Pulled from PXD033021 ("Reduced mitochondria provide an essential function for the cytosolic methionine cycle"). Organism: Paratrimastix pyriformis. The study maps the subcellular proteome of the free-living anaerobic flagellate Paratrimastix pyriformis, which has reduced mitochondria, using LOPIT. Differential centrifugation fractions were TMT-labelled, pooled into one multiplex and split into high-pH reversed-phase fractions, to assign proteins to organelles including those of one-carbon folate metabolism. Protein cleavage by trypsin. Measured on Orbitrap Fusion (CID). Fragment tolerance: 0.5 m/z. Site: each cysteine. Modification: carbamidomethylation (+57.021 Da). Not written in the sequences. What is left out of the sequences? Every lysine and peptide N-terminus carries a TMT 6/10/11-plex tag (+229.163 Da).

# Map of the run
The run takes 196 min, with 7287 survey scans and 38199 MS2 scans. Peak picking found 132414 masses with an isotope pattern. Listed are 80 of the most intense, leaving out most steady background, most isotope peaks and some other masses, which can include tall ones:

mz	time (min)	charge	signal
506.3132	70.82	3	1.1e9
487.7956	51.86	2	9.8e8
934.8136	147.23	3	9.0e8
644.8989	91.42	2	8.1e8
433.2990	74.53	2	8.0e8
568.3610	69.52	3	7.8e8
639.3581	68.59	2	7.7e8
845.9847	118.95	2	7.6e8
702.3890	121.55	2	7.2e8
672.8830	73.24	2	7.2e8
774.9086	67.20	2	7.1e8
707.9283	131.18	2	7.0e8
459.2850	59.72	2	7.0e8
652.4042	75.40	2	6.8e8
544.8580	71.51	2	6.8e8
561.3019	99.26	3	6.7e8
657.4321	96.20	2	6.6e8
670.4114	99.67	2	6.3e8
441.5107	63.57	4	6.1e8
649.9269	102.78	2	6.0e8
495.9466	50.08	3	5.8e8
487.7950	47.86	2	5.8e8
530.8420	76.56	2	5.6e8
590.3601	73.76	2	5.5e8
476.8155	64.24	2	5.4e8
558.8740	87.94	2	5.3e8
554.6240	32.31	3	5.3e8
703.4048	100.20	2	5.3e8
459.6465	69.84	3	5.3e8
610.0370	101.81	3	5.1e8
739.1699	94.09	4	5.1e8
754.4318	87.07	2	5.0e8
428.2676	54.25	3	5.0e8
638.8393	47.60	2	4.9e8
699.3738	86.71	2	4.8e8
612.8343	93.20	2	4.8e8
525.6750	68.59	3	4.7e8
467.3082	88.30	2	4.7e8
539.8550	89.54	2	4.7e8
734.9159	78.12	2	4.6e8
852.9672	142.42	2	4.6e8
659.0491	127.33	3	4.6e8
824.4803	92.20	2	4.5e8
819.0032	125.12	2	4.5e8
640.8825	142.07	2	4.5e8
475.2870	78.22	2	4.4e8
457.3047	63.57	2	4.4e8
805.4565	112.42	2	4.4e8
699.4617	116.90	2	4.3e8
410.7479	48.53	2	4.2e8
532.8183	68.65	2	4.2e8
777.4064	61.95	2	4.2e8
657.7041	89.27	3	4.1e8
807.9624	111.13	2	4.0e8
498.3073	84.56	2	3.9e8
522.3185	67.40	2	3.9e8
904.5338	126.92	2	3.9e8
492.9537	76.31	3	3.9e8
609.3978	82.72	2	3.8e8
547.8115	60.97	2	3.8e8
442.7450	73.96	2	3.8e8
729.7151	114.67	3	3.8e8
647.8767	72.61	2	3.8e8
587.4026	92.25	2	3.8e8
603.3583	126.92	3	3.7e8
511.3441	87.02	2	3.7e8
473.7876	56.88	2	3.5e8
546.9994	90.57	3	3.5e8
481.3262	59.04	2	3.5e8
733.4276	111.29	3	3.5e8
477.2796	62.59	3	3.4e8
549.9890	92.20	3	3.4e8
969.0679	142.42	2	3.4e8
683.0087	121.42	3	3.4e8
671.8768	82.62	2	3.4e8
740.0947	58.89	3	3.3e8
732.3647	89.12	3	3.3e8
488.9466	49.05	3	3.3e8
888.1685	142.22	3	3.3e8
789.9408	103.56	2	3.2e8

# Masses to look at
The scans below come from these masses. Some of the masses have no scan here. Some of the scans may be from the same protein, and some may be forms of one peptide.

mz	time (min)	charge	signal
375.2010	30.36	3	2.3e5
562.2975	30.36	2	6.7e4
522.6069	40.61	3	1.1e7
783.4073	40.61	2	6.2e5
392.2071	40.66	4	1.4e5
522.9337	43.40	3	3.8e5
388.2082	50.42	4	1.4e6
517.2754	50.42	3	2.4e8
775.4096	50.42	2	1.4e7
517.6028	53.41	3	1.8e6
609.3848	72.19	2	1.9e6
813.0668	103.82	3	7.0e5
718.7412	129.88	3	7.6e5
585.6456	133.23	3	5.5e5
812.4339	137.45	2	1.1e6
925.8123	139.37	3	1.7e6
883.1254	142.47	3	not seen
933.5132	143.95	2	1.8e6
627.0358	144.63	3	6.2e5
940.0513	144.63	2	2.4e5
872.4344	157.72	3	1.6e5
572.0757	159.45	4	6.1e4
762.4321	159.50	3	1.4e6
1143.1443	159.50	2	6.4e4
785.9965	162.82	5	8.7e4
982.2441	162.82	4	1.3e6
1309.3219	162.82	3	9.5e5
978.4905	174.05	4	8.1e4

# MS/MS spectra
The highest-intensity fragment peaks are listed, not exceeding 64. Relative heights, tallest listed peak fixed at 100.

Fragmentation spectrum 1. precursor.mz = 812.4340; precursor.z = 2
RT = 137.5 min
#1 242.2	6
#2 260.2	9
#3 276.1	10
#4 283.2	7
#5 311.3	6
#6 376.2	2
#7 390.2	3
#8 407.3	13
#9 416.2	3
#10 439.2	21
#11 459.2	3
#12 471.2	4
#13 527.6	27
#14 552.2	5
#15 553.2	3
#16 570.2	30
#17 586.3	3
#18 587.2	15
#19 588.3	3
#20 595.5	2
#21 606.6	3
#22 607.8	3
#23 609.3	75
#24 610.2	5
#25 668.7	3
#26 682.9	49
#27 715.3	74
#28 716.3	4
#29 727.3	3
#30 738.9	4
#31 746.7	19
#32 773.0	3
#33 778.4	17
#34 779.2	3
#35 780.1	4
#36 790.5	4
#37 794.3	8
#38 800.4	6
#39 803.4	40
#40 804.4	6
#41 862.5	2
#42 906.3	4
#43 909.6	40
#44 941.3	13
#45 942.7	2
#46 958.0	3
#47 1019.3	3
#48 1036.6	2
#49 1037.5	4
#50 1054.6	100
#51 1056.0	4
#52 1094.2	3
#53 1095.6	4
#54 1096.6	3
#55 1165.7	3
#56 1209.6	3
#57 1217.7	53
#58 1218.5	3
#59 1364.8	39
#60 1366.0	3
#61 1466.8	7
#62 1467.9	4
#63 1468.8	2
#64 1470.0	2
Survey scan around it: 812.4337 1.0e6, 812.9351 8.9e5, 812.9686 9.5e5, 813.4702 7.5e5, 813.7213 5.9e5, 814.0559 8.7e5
Annotation: 242.2 y2-H2O, 260.2 y2, 390.2 y3-NH3, 407.3 y3, 459.2 b3, 552.2 y4-H2O, 570.2 y4, 587.2 b4, 588.3 b4 M+1, 715.3 b5, 716.3 b5 M+1, 794.3 b6-H2O or y6-H2O, 803.4 prec-H2O++, 909.6 y7, 941.3 b7, 1036.6 b8-H2O, 1054.6 b8, 1165.7 y9, 1217.7 b9, 1364.8 b10
Candidate sequences:
1. GTAQQPEIYFQL [99%]
From: Pyruvate:ferredoxin oxidoreductase (PAPYR_5359, A0ABQ8UHW7)

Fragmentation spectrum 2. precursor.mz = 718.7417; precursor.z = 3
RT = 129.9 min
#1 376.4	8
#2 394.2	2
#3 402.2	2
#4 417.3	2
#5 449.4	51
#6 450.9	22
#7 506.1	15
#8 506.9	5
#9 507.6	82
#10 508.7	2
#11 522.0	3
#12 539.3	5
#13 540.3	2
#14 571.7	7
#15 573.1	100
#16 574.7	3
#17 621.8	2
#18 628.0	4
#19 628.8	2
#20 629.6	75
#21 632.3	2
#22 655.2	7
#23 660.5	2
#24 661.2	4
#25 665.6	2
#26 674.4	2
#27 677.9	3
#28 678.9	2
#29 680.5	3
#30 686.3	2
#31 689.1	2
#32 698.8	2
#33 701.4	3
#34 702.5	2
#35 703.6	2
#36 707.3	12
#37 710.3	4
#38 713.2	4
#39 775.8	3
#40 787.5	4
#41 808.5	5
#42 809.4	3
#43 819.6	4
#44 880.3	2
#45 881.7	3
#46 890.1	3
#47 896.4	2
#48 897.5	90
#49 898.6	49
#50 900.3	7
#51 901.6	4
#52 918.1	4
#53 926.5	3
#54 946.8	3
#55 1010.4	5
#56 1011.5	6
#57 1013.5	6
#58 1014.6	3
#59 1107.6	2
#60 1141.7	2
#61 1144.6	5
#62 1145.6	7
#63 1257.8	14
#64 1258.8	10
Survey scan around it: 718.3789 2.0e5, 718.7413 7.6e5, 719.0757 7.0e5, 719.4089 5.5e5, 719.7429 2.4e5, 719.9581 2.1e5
Annotation: 376.4 y1, 402.2 b2, 449.4 y5++, 450.9 b7++, 506.1 y6++, 507.6 b8++, 539.3 y2, 540.3 y2 M+1, 573.1 b9++, 628.0 y8++, 629.6 b10++, 674.4 b5, 686.3 y3, 787.5 b6, 808.5 b13++, 890.1 b14++, 897.5 y5, 898.6 y5 M+1, 1010.4 y6, 1013.5 b8, 1014.6 b8 M+1, 1141.7 y7, 1144.6 b9, 1257.8 b10, 1258.8 b10 M+1
Candidate sequences:
1. TASQGLLLMIPNM[Oxidation]YK [99%]
From: Pyruvate:ferredoxin oxidoreductase (PAPYR_5359, A0ABQ8UHW7)

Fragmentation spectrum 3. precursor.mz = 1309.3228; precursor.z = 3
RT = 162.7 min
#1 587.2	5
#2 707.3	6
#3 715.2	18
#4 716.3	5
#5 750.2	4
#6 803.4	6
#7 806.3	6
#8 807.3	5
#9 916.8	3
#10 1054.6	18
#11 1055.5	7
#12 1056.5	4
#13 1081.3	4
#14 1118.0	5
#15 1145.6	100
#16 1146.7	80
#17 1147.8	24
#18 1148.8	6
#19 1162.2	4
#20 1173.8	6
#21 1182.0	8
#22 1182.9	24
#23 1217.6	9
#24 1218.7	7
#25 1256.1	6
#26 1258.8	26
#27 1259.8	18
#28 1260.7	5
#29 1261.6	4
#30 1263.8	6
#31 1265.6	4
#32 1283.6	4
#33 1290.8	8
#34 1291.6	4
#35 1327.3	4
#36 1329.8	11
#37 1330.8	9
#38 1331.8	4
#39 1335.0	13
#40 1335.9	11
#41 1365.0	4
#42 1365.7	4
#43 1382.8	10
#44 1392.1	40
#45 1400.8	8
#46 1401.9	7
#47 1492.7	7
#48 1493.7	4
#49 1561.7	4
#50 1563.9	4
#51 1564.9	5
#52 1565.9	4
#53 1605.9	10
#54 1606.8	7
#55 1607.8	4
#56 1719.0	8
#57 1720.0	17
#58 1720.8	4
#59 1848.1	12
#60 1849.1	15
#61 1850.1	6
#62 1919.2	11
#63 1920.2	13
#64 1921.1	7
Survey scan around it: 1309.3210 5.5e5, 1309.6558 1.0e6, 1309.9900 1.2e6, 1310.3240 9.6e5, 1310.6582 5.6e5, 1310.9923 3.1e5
Annotation: 707.3 y5, 806.3 y6, 1054.6 b8, 1055.5 b8 M+1, 1145.6 y9, 1146.7 y9 M+1, 1182.0 b19++, 1217.6 b9 or y21++, 1258.8 y10, 1259.8 y10 M+1, 1263.8 b20++, 1329.8 y11, 1330.8 y11 M+1, 1335.0 b22++, 1400.8 y12, 1401.9 y12 M+1, 1492.7 b11, 1493.7 b11 M+1, 1563.9 y13, 1564.9 y13 M+1, 1605.9 b12, 1606.8 b12 M+1, 1719.0 b13, 1848.1 b14, 1849.1 b14 M+1, 1919.2 b15, 1920.2 b15 M+1
Candidate sequences:
1. GTAQQPEIYFQLLEASNNEYAALPEIVQEQM[Oxidation]R [99%]
From: Pyruvate:ferredoxin oxidoreductase (PAPYR_5359, A0ABQ8UHW7)

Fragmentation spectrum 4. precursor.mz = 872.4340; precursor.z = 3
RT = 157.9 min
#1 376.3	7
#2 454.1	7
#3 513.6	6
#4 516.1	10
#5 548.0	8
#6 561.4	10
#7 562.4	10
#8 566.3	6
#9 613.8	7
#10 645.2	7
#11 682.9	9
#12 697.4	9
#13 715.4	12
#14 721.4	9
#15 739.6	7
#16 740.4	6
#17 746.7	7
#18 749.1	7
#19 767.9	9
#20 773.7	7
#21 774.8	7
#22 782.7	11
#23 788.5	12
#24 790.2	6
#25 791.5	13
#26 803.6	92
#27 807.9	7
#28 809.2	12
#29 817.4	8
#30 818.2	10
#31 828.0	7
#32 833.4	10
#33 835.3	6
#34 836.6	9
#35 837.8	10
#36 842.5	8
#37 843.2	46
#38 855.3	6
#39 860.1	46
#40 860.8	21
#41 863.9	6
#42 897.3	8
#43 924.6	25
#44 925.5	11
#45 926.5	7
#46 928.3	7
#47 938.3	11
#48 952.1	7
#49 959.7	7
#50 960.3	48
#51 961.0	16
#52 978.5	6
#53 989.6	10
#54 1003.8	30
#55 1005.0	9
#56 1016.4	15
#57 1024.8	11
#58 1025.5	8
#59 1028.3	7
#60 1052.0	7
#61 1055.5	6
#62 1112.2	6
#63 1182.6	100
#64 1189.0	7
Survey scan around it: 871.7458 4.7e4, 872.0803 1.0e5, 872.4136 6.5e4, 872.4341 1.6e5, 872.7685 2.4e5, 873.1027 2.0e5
Annotation: 682.9 b10++, 697.4 y6 or b5-H2O, 715.4 b5, 803.6 b12++, 860.1 b13++, 897.3 y8, 924.6 b14++ or b7-NH3, 960.3 b15++, 1003.8 b16++
Candidate sequences:
1. GTAQQPEIYFQLLEASNNEYA [60%]
2. something else [40%]
From: Pyruvate:ferredoxin oxidoreductase (PAPYR_5359, A0ABQ8UHW7), if the peptide is right

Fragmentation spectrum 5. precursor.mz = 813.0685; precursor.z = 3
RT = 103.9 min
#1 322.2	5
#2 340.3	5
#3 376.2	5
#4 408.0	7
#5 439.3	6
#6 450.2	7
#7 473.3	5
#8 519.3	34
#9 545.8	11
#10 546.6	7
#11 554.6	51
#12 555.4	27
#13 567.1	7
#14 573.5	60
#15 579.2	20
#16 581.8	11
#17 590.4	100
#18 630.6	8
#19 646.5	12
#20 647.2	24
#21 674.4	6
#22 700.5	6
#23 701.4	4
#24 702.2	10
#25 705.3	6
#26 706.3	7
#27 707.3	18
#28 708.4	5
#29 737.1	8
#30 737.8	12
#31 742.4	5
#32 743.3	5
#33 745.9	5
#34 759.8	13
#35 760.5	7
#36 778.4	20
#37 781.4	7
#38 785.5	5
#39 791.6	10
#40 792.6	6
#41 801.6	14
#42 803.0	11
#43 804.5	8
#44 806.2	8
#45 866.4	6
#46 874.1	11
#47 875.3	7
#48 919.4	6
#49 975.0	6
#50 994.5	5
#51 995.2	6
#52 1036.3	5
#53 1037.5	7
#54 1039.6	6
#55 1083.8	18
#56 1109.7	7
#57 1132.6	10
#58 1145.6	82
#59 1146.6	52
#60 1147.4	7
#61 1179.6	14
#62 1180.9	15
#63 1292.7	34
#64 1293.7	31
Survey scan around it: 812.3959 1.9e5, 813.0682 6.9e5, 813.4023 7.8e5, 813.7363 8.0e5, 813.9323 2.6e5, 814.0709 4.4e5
Against scan 3, the neutral mass is about 1488.76 Da lighter. Shared peaks include scan 3's y5 and y9. Moved by the same mass, divided by the ion's charge: scan 3's b20++ to 519.3 (b7++ here), b22++ to 590.4 (b9++ here).
Annotation: 322.2 y2, 450.2 y3, 519.3 b7++, 573.5 y9++, 579.2 y4, 590.4 b9++, 647.2 b10++, 707.3 y5, 708.4 y5 M+1, 759.8 b12++, 919.4 y7, 994.5 b16++, 1037.5 b7, 1145.6 y9, 1146.6 y9 M+1, 1179.6 b9, 1292.7 b10, 1293.7 b10 M+1
Candidate sequences:
1. EASNNEYAALPEIVQEQM[Oxidation]R [99%]
From: Pyruvate:ferredoxin oxidoreductase (PAPYR_5359, A0ABQ8UHW7)

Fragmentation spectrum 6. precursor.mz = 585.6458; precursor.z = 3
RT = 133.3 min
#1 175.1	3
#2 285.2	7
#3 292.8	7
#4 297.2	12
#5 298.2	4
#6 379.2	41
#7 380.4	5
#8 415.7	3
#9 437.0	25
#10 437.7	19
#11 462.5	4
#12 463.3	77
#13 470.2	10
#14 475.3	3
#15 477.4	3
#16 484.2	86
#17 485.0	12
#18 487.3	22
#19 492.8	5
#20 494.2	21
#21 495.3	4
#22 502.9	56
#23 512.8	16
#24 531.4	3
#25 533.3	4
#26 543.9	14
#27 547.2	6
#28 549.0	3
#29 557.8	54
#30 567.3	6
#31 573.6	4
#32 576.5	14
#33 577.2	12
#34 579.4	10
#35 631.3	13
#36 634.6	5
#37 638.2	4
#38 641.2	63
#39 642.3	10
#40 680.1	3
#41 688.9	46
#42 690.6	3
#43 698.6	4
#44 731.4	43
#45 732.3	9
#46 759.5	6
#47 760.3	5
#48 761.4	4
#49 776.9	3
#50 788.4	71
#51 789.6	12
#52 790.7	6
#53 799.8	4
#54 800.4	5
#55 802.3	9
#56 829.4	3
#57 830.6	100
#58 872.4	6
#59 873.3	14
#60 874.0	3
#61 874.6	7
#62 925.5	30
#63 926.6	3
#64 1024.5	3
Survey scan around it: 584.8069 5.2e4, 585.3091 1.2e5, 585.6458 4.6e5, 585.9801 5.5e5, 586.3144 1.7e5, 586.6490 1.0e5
Annotation: 175.1 y1, 379.2 y3, 380.4 y3 M+1, 415.7 b6++, 463.3 y7++, 484.2 b7++, 487.3 b3, 494.2 y4, 495.3 y4 M+1, 512.8 y8++, 557.8 b8++, 631.3 b9++, 641.2 y5, 642.3 y5 M+1, 688.9 b10++, 731.4 b5, 732.3 b5 M+1, 788.4 y6, 830.6 b6, 925.5 y7, 926.6 y7 M+1, 1024.5 y8
Candidate sequences:
1. GSLPFVHFFDGFR [99%]
From: Pyruvate:ferredoxin oxidoreductase (PAPYR_5359, A0ABQ8UHW7)

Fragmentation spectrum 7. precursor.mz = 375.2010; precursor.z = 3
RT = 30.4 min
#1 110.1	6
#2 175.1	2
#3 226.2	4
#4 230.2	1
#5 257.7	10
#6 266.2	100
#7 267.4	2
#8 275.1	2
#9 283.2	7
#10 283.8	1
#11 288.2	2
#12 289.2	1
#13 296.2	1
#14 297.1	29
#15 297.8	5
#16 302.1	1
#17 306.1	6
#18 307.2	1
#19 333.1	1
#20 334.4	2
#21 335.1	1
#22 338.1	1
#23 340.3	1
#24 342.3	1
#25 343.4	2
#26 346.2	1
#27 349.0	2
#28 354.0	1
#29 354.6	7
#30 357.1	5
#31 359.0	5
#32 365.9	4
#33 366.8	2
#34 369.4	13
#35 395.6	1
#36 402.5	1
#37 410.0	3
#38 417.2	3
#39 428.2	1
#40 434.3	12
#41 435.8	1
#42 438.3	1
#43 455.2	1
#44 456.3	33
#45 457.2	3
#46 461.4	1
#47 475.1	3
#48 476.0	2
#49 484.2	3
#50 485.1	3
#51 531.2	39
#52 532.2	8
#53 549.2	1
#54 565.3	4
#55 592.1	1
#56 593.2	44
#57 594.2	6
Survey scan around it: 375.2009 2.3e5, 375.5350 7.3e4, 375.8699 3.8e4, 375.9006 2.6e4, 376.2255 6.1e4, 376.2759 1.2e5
Annotation: 110.1 Imm-H, 175.1 y1, 266.2 y4++, 297.1 b3++, 306.1 y2, 369.4 prec-H2O+++, 417.2 y3-NH3, 434.3 y3, 456.3 b2, 457.2 b2 M+1, 531.2 y4, 532.2 y4 M+1, 565.3 a3, 593.2 b3, 594.2 b3 M+1
Candidate sequences:
1. PEHPQMR [99%]
From: Pyruvate:ferredoxin oxidoreductase (PAPYR_5359, A0ABQ8UHW7)

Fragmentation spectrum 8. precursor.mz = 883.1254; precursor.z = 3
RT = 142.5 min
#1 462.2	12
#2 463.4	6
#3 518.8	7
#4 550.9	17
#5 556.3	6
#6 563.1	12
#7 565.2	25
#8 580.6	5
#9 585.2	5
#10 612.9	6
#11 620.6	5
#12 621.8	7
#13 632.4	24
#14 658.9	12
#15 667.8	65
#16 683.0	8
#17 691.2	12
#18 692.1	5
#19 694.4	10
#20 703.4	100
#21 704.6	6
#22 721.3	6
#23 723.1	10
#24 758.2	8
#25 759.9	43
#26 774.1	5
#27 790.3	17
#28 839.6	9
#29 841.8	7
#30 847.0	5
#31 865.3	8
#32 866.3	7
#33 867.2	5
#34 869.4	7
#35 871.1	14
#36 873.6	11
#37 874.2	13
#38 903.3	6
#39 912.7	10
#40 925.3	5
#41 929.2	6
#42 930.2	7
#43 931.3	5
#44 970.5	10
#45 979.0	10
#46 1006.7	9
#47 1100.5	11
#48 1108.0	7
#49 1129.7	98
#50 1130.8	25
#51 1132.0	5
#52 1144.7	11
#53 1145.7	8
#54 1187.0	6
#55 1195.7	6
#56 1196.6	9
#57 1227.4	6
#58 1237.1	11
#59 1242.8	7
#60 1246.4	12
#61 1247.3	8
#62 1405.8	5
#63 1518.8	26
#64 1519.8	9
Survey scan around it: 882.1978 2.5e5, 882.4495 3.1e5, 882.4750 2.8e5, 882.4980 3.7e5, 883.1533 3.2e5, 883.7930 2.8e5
Annotation: 550.9 b8++, 563.1 y4, 565.2 y9++, 585.2 b3, 612.9 y10-H2O++, 621.8 y10++, 632.4 b9++, 658.9 b10-H2O++, 667.8 b10++, 691.2 y5, 692.1 y5 M+1, 694.4 b11-H2O++, 703.4 b11++, 759.9 b12++, 790.3 y6, 903.3 y7, 979.0 b16++, 1100.5 b8, 1129.7 y9, 1130.8 y9 M+1, 1237.1 b20++, 1242.8 y10, 1405.8 b11, 1518.8 b12, 1519.8 b12 M+1
Candidate sequences:
1. LLEASNNEYAALPEIVQEQMR [90%]
From: Pyruvate:ferredoxin oxidoreductase (PAPYR_5359, A0ABQ8UHW7)

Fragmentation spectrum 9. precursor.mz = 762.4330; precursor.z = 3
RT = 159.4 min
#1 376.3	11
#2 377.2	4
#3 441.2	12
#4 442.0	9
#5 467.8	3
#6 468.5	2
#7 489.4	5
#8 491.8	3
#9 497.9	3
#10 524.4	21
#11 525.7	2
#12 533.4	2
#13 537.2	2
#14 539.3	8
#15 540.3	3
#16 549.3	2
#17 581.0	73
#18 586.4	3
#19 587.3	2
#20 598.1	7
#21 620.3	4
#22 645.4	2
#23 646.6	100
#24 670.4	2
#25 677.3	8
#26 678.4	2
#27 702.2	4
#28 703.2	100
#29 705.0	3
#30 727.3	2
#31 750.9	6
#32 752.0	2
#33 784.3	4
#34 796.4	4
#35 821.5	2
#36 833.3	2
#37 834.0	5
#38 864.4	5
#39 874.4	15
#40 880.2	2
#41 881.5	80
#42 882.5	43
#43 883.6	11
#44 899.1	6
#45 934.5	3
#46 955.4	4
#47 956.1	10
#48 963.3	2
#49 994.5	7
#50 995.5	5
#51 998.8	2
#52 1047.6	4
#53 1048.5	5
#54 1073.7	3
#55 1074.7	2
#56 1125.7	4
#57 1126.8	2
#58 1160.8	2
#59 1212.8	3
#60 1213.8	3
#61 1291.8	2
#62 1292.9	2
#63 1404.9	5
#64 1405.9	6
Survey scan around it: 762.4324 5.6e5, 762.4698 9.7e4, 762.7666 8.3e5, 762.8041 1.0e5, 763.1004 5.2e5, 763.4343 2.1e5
Relative to scan 2, this peptide measures about 131.07 Da heavier. The peaks in common include that scan's y1 and y2. Shifted by that mass, divided by the ion's charge: scan 2's b13++ to 874.4 (b14++ here).
Annotation: 376.3 y1, 441.2 y5++, 524.4 b8++, 539.3 y2, 540.3 y2 M+1, 549.3 b3, 581.0 b9++, 646.6 b10++, 670.4 y3, 703.2 b11++, 821.5 b6, 864.4 y5-NH3, 874.4 b14++, 881.5 y5, 882.5 y5 M+1, 934.5 b7, 994.5 y6, 995.5 y6 M+1, 1047.6 b8, 1125.7 y7, 1126.8 y7 M+1, 1291.8 b10, 1404.9 b11
Candidate sequences:
1. FTASQGLLLMIPNMYK [99%]
From: Pyruvate:ferredoxin oxidoreductase (PAPYR_5359, A0ABQ8UHW7)

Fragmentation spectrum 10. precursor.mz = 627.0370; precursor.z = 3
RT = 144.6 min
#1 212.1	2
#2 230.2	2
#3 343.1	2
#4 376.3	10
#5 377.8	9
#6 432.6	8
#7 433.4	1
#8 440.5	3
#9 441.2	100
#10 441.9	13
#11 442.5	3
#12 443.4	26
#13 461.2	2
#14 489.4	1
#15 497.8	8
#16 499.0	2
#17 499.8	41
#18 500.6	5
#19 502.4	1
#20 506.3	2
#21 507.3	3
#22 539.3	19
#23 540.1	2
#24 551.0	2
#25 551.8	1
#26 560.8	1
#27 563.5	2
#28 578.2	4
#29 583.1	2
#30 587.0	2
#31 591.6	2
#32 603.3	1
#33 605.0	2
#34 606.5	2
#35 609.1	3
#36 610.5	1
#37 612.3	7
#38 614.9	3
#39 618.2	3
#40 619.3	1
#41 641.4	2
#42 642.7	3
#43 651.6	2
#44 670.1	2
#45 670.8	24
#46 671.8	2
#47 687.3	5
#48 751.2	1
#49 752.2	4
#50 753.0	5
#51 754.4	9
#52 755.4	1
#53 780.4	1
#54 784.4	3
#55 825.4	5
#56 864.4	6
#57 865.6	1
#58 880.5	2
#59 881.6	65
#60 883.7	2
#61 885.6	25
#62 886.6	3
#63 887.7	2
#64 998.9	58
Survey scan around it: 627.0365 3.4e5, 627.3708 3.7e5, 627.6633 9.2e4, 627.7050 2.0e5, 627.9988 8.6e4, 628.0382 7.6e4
Against scan 9, the neutral mass is about 406.19 Da lighter. The peaks in common include that scan's y1, y2, y5 and y5++. Shifted by that mass, divided by the ion's charge: scan 9's b8 to 641.4 (b4 here), b9++ to 377.8 (b5++ here), b10 to 885.6 (b6 here), b10++ to 443.4 (b6++ here), b11 to 998.9 (b7 here).
Annotation: 376.3 y1, 377.8 b5++, 441.2 y5++, 443.4 b6++, 497.8 y6++, 499.8 b7++, 539.3 y2, 540.1 y2 M+1, 641.4 b4, 670.8 b10++, 754.4 b5, 755.4 b5 M+1, 784.4 y4, 864.4 y5-NH3, 881.6 y5, 885.6 b6, 886.6 b6 M+1, 998.9 b7
Candidate sequences:
1. QGLLLMIPNMYK [99%]
From: Pyruvate:ferredoxin oxidoreductase (PAPYR_5359, A0ABQ8UHW7)

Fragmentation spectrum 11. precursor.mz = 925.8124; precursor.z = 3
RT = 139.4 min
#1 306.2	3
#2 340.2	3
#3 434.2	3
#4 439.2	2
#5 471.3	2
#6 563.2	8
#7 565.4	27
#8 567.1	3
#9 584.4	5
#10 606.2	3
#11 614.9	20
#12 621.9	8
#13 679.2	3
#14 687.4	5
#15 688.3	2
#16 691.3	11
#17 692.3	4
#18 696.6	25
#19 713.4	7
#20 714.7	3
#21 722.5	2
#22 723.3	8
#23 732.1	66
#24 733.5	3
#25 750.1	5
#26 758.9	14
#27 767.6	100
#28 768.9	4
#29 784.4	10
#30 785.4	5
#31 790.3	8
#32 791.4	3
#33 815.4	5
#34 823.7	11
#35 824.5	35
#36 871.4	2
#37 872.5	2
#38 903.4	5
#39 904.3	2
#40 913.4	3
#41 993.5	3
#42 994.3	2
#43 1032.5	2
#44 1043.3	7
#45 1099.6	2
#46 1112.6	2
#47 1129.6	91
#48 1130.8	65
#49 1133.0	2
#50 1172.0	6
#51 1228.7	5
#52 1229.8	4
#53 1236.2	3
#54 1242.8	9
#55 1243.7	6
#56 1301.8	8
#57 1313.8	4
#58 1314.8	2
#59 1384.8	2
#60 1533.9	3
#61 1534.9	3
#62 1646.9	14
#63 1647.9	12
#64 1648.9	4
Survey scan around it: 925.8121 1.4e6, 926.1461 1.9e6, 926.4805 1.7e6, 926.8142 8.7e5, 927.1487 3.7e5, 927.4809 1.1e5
Relative to scan 8, the neutral mass is about 128.06 Da heavier. Recurring here: that scan's y4, y5, y6, y7, y9, y9++, y10 and y10++. Moved by the same mass, divided by the ion's charge: that scan's b3 to 713.4 (b4 here), b8 to 1228.7 (b9 here), b8++ to 614.9 (b9++ here), b10++ to 732.1 (b11++ here), b11 to 1533.9 (b12 here).
Annotation: 306.2 y2, 434.2 y3, 471.3 b2, 563.2 y4, 565.4 y9++, 584.4 b3, 614.9 b9++, 621.9 y10++, 691.3 y5, 692.3 y5 M+1, 696.6 b10++ or b4-NH3, 713.4 b4, 723.3 b11-H2O++ or b11-NH3++, 732.1 b11++, 767.6 b12++, 784.4 b5, 785.4 b5 M+1, 790.3 y6, 791.4 y6 M+1, 823.7 b13++, 871.4 b6, 872.5 b14++, 903.4 y7, 904.3 y7 M+1, 993.5 b16++, 1032.5 y8, 1043.3 b17++, 1099.6 b8, 1112.6 y9-NH3, 1129.6 y9, 1130.8 y9 M+1, 1228.7 b9, 1229.8 b9 M+1, 1242.8 y10, 1243.7 y10 M+1, 1313.8 y11, 1314.8 y11 M+1, 1384.8 y12, 1533.9 b12, 1534.9 b12 M+1, 1646.9 b13, 1647.9 b13 M+1
Candidate sequences:
1. QLLEASNNEYAALPEIVQEQMR [99%]
From: Pyruvate:ferredoxin oxidoreductase (PAPYR_5359, A0ABQ8UHW7)

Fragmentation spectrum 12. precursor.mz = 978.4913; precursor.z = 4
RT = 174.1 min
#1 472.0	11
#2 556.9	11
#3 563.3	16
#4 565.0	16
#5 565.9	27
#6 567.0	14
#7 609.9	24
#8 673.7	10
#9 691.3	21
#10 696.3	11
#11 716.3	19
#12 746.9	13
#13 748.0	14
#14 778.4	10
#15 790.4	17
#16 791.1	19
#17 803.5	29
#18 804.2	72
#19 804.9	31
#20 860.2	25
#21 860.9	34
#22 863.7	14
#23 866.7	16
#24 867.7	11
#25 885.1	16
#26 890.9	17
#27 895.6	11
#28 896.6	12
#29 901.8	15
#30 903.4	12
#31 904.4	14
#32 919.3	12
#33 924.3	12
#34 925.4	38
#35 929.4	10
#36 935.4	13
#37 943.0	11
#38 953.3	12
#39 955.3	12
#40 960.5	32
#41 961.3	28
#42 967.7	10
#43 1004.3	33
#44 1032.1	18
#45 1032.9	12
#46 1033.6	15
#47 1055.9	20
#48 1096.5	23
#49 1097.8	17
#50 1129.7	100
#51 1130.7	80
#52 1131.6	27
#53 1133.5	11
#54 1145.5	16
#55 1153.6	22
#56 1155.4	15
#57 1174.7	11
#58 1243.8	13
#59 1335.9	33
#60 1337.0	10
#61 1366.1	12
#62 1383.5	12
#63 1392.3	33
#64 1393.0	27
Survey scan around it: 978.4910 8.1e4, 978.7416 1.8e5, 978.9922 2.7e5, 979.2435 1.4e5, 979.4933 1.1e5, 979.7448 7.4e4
Annotation: 563.3 y4, 691.3 y5, 716.3 b5, 790.4 y6, 804.2 b12++, 903.4 y7, 924.3 b7-H2O, 925.4 b7-NH3 or b14++, 953.3 y16++, 1004.3 b16++, 1032.1 y18++, 1096.5 y19++, 1129.7 y9, 1130.7 y9 M+1
Candidate sequences:
1. GTAQQ[Deamidated]PEIYFQLLEASNNEYAALPEIVQEQMR [45%]
2. GTAQ[Deamidated]QPEIYFQLLEASNNEYAALPEIVQEQMR [40%]
3. something else [15%]
From: Pyruvate:ferredoxin oxidoreductase (PAPYR_5359, A0ABQ8UHW7)

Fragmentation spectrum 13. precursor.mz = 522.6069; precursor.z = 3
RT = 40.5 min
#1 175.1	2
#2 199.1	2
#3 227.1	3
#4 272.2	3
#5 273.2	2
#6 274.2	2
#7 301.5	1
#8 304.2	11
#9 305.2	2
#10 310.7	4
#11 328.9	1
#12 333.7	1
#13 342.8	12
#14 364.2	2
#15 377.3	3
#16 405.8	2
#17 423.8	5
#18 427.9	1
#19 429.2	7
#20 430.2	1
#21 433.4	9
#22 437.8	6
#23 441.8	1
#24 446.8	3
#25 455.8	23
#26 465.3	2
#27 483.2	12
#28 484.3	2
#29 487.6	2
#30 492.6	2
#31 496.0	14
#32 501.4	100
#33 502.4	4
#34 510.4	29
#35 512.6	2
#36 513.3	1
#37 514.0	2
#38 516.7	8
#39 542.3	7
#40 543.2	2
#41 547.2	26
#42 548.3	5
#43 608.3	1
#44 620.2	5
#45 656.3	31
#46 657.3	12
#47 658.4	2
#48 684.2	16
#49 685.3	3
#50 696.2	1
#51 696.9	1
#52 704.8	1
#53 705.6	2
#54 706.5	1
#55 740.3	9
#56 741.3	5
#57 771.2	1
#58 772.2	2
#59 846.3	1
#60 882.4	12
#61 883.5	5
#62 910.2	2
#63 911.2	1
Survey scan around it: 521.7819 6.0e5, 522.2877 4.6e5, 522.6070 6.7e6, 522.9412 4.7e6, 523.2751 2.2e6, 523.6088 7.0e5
Annotation: 304.2 y7+++, 342.8 y5++, 377.3 b6++, 429.2 b3, 430.2 b3 M+1, 446.8 y7-H2O++, 455.8 y7++, 501.4 b8-H2O++, 510.4 b8++, 516.7 prec-H2O+++, 542.3 b4, 543.2 b4 M+1, 547.2 y4, 548.3 y4 M+1, 656.3 b5, 657.3 b5 M+1, 684.2 y5, 685.3 y5 M+1, 882.4 b7, 883.5 b7 M+1
Candidate sequences:
1. AGALNPEHPQM[Oxidation]R [99%]
From: Pyruvate:ferredoxin oxidoreductase (PAPYR_5359, A0ABQ8UHW7)

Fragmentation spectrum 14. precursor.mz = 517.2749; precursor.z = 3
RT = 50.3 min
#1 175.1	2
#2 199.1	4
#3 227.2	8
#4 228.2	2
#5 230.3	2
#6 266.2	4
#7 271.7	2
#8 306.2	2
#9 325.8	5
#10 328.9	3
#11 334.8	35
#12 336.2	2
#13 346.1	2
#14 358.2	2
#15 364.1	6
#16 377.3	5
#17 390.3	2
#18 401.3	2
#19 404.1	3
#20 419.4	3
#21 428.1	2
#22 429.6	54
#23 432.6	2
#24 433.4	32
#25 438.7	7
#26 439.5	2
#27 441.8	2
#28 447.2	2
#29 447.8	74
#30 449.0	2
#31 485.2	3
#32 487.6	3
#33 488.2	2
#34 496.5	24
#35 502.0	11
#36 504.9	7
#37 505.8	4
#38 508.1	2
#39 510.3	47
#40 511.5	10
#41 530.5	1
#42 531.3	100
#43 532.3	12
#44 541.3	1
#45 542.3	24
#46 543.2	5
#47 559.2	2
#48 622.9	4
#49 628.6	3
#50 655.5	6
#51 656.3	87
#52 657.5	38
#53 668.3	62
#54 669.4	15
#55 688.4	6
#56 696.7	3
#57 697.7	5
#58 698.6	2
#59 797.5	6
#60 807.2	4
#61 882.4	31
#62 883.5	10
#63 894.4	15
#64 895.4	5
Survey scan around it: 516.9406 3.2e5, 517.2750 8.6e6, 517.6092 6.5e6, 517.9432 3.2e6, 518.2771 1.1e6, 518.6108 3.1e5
Against scan 13, this peptide measures about 16.00 Da lighter. The peaks in common include that scan's b4, b5, b6++, b7 and b8++. Shifted by that mass, divided by the ion's charge: scan 13's y4 to 531.3, y5 to 668.3, y5++ to 334.8, y7++ to 447.8.
Annotation: 175.1 y1, 306.2 y2, 334.8 y5++, 358.2 b2, 377.3 b6++, 447.8 y7++, 496.5 y8-NH3++, 502.0 b8-NH3++, 504.9 y8++, 510.3 b8++, 531.3 y4, 532.3 y4 M+1, 542.3 b4, 543.2 b4 M+1, 622.9 b10++, 656.3 b5, 657.5 b5 M+1, 668.3 y5, 669.4 y5 M+1, 688.4 b11++, 797.5 y6, 882.4 b7, 883.5 b7 M+1, 894.4 y7, 895.4 y7 M+1
Candidate sequences:
1. AGALNPEHPQMR [99%]
From: Pyruvate:ferredoxin oxidoreductase (PAPYR_5359, A0ABQ8UHW7)

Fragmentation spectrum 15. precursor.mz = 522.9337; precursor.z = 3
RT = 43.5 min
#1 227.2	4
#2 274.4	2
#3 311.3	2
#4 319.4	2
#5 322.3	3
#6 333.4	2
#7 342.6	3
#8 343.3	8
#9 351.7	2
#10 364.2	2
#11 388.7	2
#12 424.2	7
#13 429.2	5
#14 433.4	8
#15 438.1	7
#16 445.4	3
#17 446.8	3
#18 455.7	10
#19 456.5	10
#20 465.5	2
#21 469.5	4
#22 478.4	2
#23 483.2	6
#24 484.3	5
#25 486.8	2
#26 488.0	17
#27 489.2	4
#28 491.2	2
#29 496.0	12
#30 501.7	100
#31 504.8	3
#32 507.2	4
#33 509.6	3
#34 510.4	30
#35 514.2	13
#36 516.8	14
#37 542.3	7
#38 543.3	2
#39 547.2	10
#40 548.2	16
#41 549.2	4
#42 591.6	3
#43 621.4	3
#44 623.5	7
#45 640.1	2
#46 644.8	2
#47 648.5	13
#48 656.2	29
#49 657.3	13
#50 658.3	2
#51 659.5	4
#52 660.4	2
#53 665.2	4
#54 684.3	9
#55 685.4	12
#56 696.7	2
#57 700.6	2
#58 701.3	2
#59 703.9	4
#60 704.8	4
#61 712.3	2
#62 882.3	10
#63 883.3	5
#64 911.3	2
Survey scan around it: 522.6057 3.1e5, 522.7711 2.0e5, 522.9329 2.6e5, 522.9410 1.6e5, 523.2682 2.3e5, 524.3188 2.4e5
Against scan 13, the neutral mass is about 0.98 Da heavier. Shared peaks include scan 13's b3, b4, b5, b7 and b8++.
Annotation: 343.3 y5++, 429.2 b3, 501.7 b8-H2O++ or b8-NH3++, 510.4 b8++, 514.2 a4, 542.3 b4, 543.3 b4 M+1, 548.2 y4, 549.2 y4 M+1, 656.2 b5, 657.3 b5 M+1, 685.4 y5, 882.3 b7, 883.3 b7 M+1, 911.3 y7
Candidate sequences:
1. AGALNPEHPQ[Deamidated]M[Oxidation]R [80%]
2. AGALN[Deamidated]PEHPQM[Oxidation]R [10%]
From: Pyruvate:ferredoxin oxidoreductase (PAPYR_5359, A0ABQ8UHW7)

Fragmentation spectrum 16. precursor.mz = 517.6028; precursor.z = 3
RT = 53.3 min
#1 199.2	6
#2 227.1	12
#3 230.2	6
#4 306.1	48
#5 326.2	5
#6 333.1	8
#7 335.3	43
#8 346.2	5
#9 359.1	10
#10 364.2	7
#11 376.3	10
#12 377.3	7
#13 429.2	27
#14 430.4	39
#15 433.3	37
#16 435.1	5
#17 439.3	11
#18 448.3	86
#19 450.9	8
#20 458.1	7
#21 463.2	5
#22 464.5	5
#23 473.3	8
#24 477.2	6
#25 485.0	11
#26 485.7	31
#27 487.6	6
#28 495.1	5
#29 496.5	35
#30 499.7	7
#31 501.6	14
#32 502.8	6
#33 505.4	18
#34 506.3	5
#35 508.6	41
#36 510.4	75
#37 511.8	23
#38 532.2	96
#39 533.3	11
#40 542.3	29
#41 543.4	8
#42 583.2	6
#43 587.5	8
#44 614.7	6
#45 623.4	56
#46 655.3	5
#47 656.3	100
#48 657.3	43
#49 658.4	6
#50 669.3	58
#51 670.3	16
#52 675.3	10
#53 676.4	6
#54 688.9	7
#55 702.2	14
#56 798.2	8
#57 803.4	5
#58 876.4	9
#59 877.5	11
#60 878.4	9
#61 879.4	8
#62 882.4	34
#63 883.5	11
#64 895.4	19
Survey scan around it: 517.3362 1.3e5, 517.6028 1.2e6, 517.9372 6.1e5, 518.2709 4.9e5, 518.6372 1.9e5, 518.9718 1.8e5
Compared with scan 14, the neutral mass is about 0.98 Da heavier. Recurring here: scan 14's b5, b7, b8++, b11++, y2, y5++, y7++ and y8++.
Annotation: 306.1 y2, 335.3 y5++, 429.2 b3, 435.1 y3, 439.3 y7-H2O++, 448.3 y7++, 505.4 y8++, 510.4 b8++, 511.8 prec-H2O+++, 532.2 y4, 533.3 y4 M+1, 542.3 b4, 543.4 b4 M+1, 623.4 b10++, 656.3 b5, 657.3 b5 M+1, 669.3 y5, 670.3 y5 M+1, 688.9 b11++, 798.2 y6, 882.4 b7, 883.5 b7 M+1, 895.4 y7
Candidate sequences:
1. AGALNPEHPQ[Deamidated]MR [99%]
From: Pyruvate:ferredoxin oxidoreductase (PAPYR_5359, A0ABQ8UHW7)

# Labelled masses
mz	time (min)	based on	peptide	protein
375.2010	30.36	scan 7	PEHPQMR	Pyruvate:ferredoxin oxidoreductase (A0ABQ8UHW7)
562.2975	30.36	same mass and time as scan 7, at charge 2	PEHPQMR	Pyruvate:ferredoxin oxidoreductase (A0ABQ8UHW7)
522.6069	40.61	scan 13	AGALNPEHPQM[Oxidation]R	Pyruvate:ferredoxin oxidoreductase (A0ABQ8UHW7)
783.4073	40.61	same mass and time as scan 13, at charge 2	AGALNPEHPQM[Oxidation]R	Pyruvate:ferredoxin oxidoreductase (A0ABQ8UHW7)
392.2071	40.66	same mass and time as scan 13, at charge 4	AGALNPEHPQM[Oxidation]R	Pyruvate:ferredoxin oxidoreductase (A0ABQ8UHW7)
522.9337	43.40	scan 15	AGALNPEHPQ[Deamidated]M[Oxidation]R (site uncertain)	Pyruvate:ferredoxin oxidoreductase (A0ABQ8UHW7)
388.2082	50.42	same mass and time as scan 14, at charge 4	AGALNPEHPQMR	Pyruvate:ferredoxin oxidoreductase (A0ABQ8UHW7)
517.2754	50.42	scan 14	AGALNPEHPQMR	Pyruvate:ferredoxin oxidoreductase (A0ABQ8UHW7)
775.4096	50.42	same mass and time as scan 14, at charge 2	AGALNPEHPQMR	Pyruvate:ferredoxin oxidoreductase (A0ABQ8UHW7)
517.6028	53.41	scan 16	AGALNPEHPQ[Deamidated]MR	Pyruvate:ferredoxin oxidoreductase (A0ABQ8UHW7)
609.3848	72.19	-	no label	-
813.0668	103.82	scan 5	EASNNEYAALPEIVQEQM[Oxidation]R	Pyruvate:ferredoxin oxidoreductase (A0ABQ8UHW7)
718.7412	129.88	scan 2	TASQGLLLMIPNM[Oxidation]YK	Pyruvate:ferredoxin oxidoreductase (A0ABQ8UHW7)
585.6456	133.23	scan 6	GSLPFVHFFDGFR	Pyruvate:ferredoxin oxidoreductase (A0ABQ8UHW7)
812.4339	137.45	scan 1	GTAQQPEIYFQL	Pyruvate:ferredoxin oxidoreductase (A0ABQ8UHW7)
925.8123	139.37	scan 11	QLLEASNNEYAALPEIVQEQMR	Pyruvate:ferredoxin oxidoreductase (A0ABQ8UHW7)
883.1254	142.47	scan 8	LLEASNNEYAALPEIVQEQMR	Pyruvate:ferredoxin oxidoreductase (A0ABQ8UHW7)
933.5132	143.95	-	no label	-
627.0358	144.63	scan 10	QGLLLMIPNMYK	Pyruvate:ferredoxin oxidoreductase (A0ABQ8UHW7)
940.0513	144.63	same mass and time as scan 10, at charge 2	QGLLLMIPNMYK	Pyruvate:ferredoxin oxidoreductase (A0ABQ8UHW7)
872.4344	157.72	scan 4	GTAQQPEIYFQLLEASNNEYA (uncertain)	Pyruvate:ferredoxin oxidoreductase (A0ABQ8UHW7), if the peptide is right
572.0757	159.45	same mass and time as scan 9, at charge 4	FTASQGLLLMIPNMYK	Pyruvate:ferredoxin oxidoreductase (A0ABQ8UHW7)
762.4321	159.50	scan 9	FTASQGLLLMIPNMYK	Pyruvate:ferredoxin oxidoreductase (A0ABQ8UHW7)
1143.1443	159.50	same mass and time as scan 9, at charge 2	FTASQGLLLMIPNMYK	Pyruvate:ferredoxin oxidoreductase (A0ABQ8UHW7)
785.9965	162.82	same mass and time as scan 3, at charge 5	GTAQQPEIYFQLLEASNNEYAALPEIVQEQM[Oxidation]R	Pyruvate:ferredoxin oxidoreductase (A0ABQ8UHW7)
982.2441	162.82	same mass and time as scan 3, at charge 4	GTAQQPEIYFQLLEASNNEYAALPEIVQEQM[Oxidation]R	Pyruvate:ferredoxin oxidoreductase (A0ABQ8UHW7)
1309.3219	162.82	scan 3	GTAQQPEIYFQLLEASNNEYAALPEIVQEQM[Oxidation]R	Pyruvate:ferredoxin oxidoreductase (A0ABQ8UHW7)
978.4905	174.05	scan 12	GTAQQ[Deamidated]PEIYFQLLEASNNEYAALPEIVQEQMR (site uncertain)	Pyruvate:ferredoxin oxidoreductase (A0ABQ8UHW7)

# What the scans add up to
- Scans 1, 2, 3, 5, 6, 7, 8, 9, 10, 11, 12, 13, 14, 15 and 16: 11 peptides of Pyruvate:ferredoxin oxidoreductase (PAPYR_5359, A0ABQ8UHW7). These scans cover residues 83-98, 162-174 and 204-247 of its 1200 residues. Scan 4 may belong here too.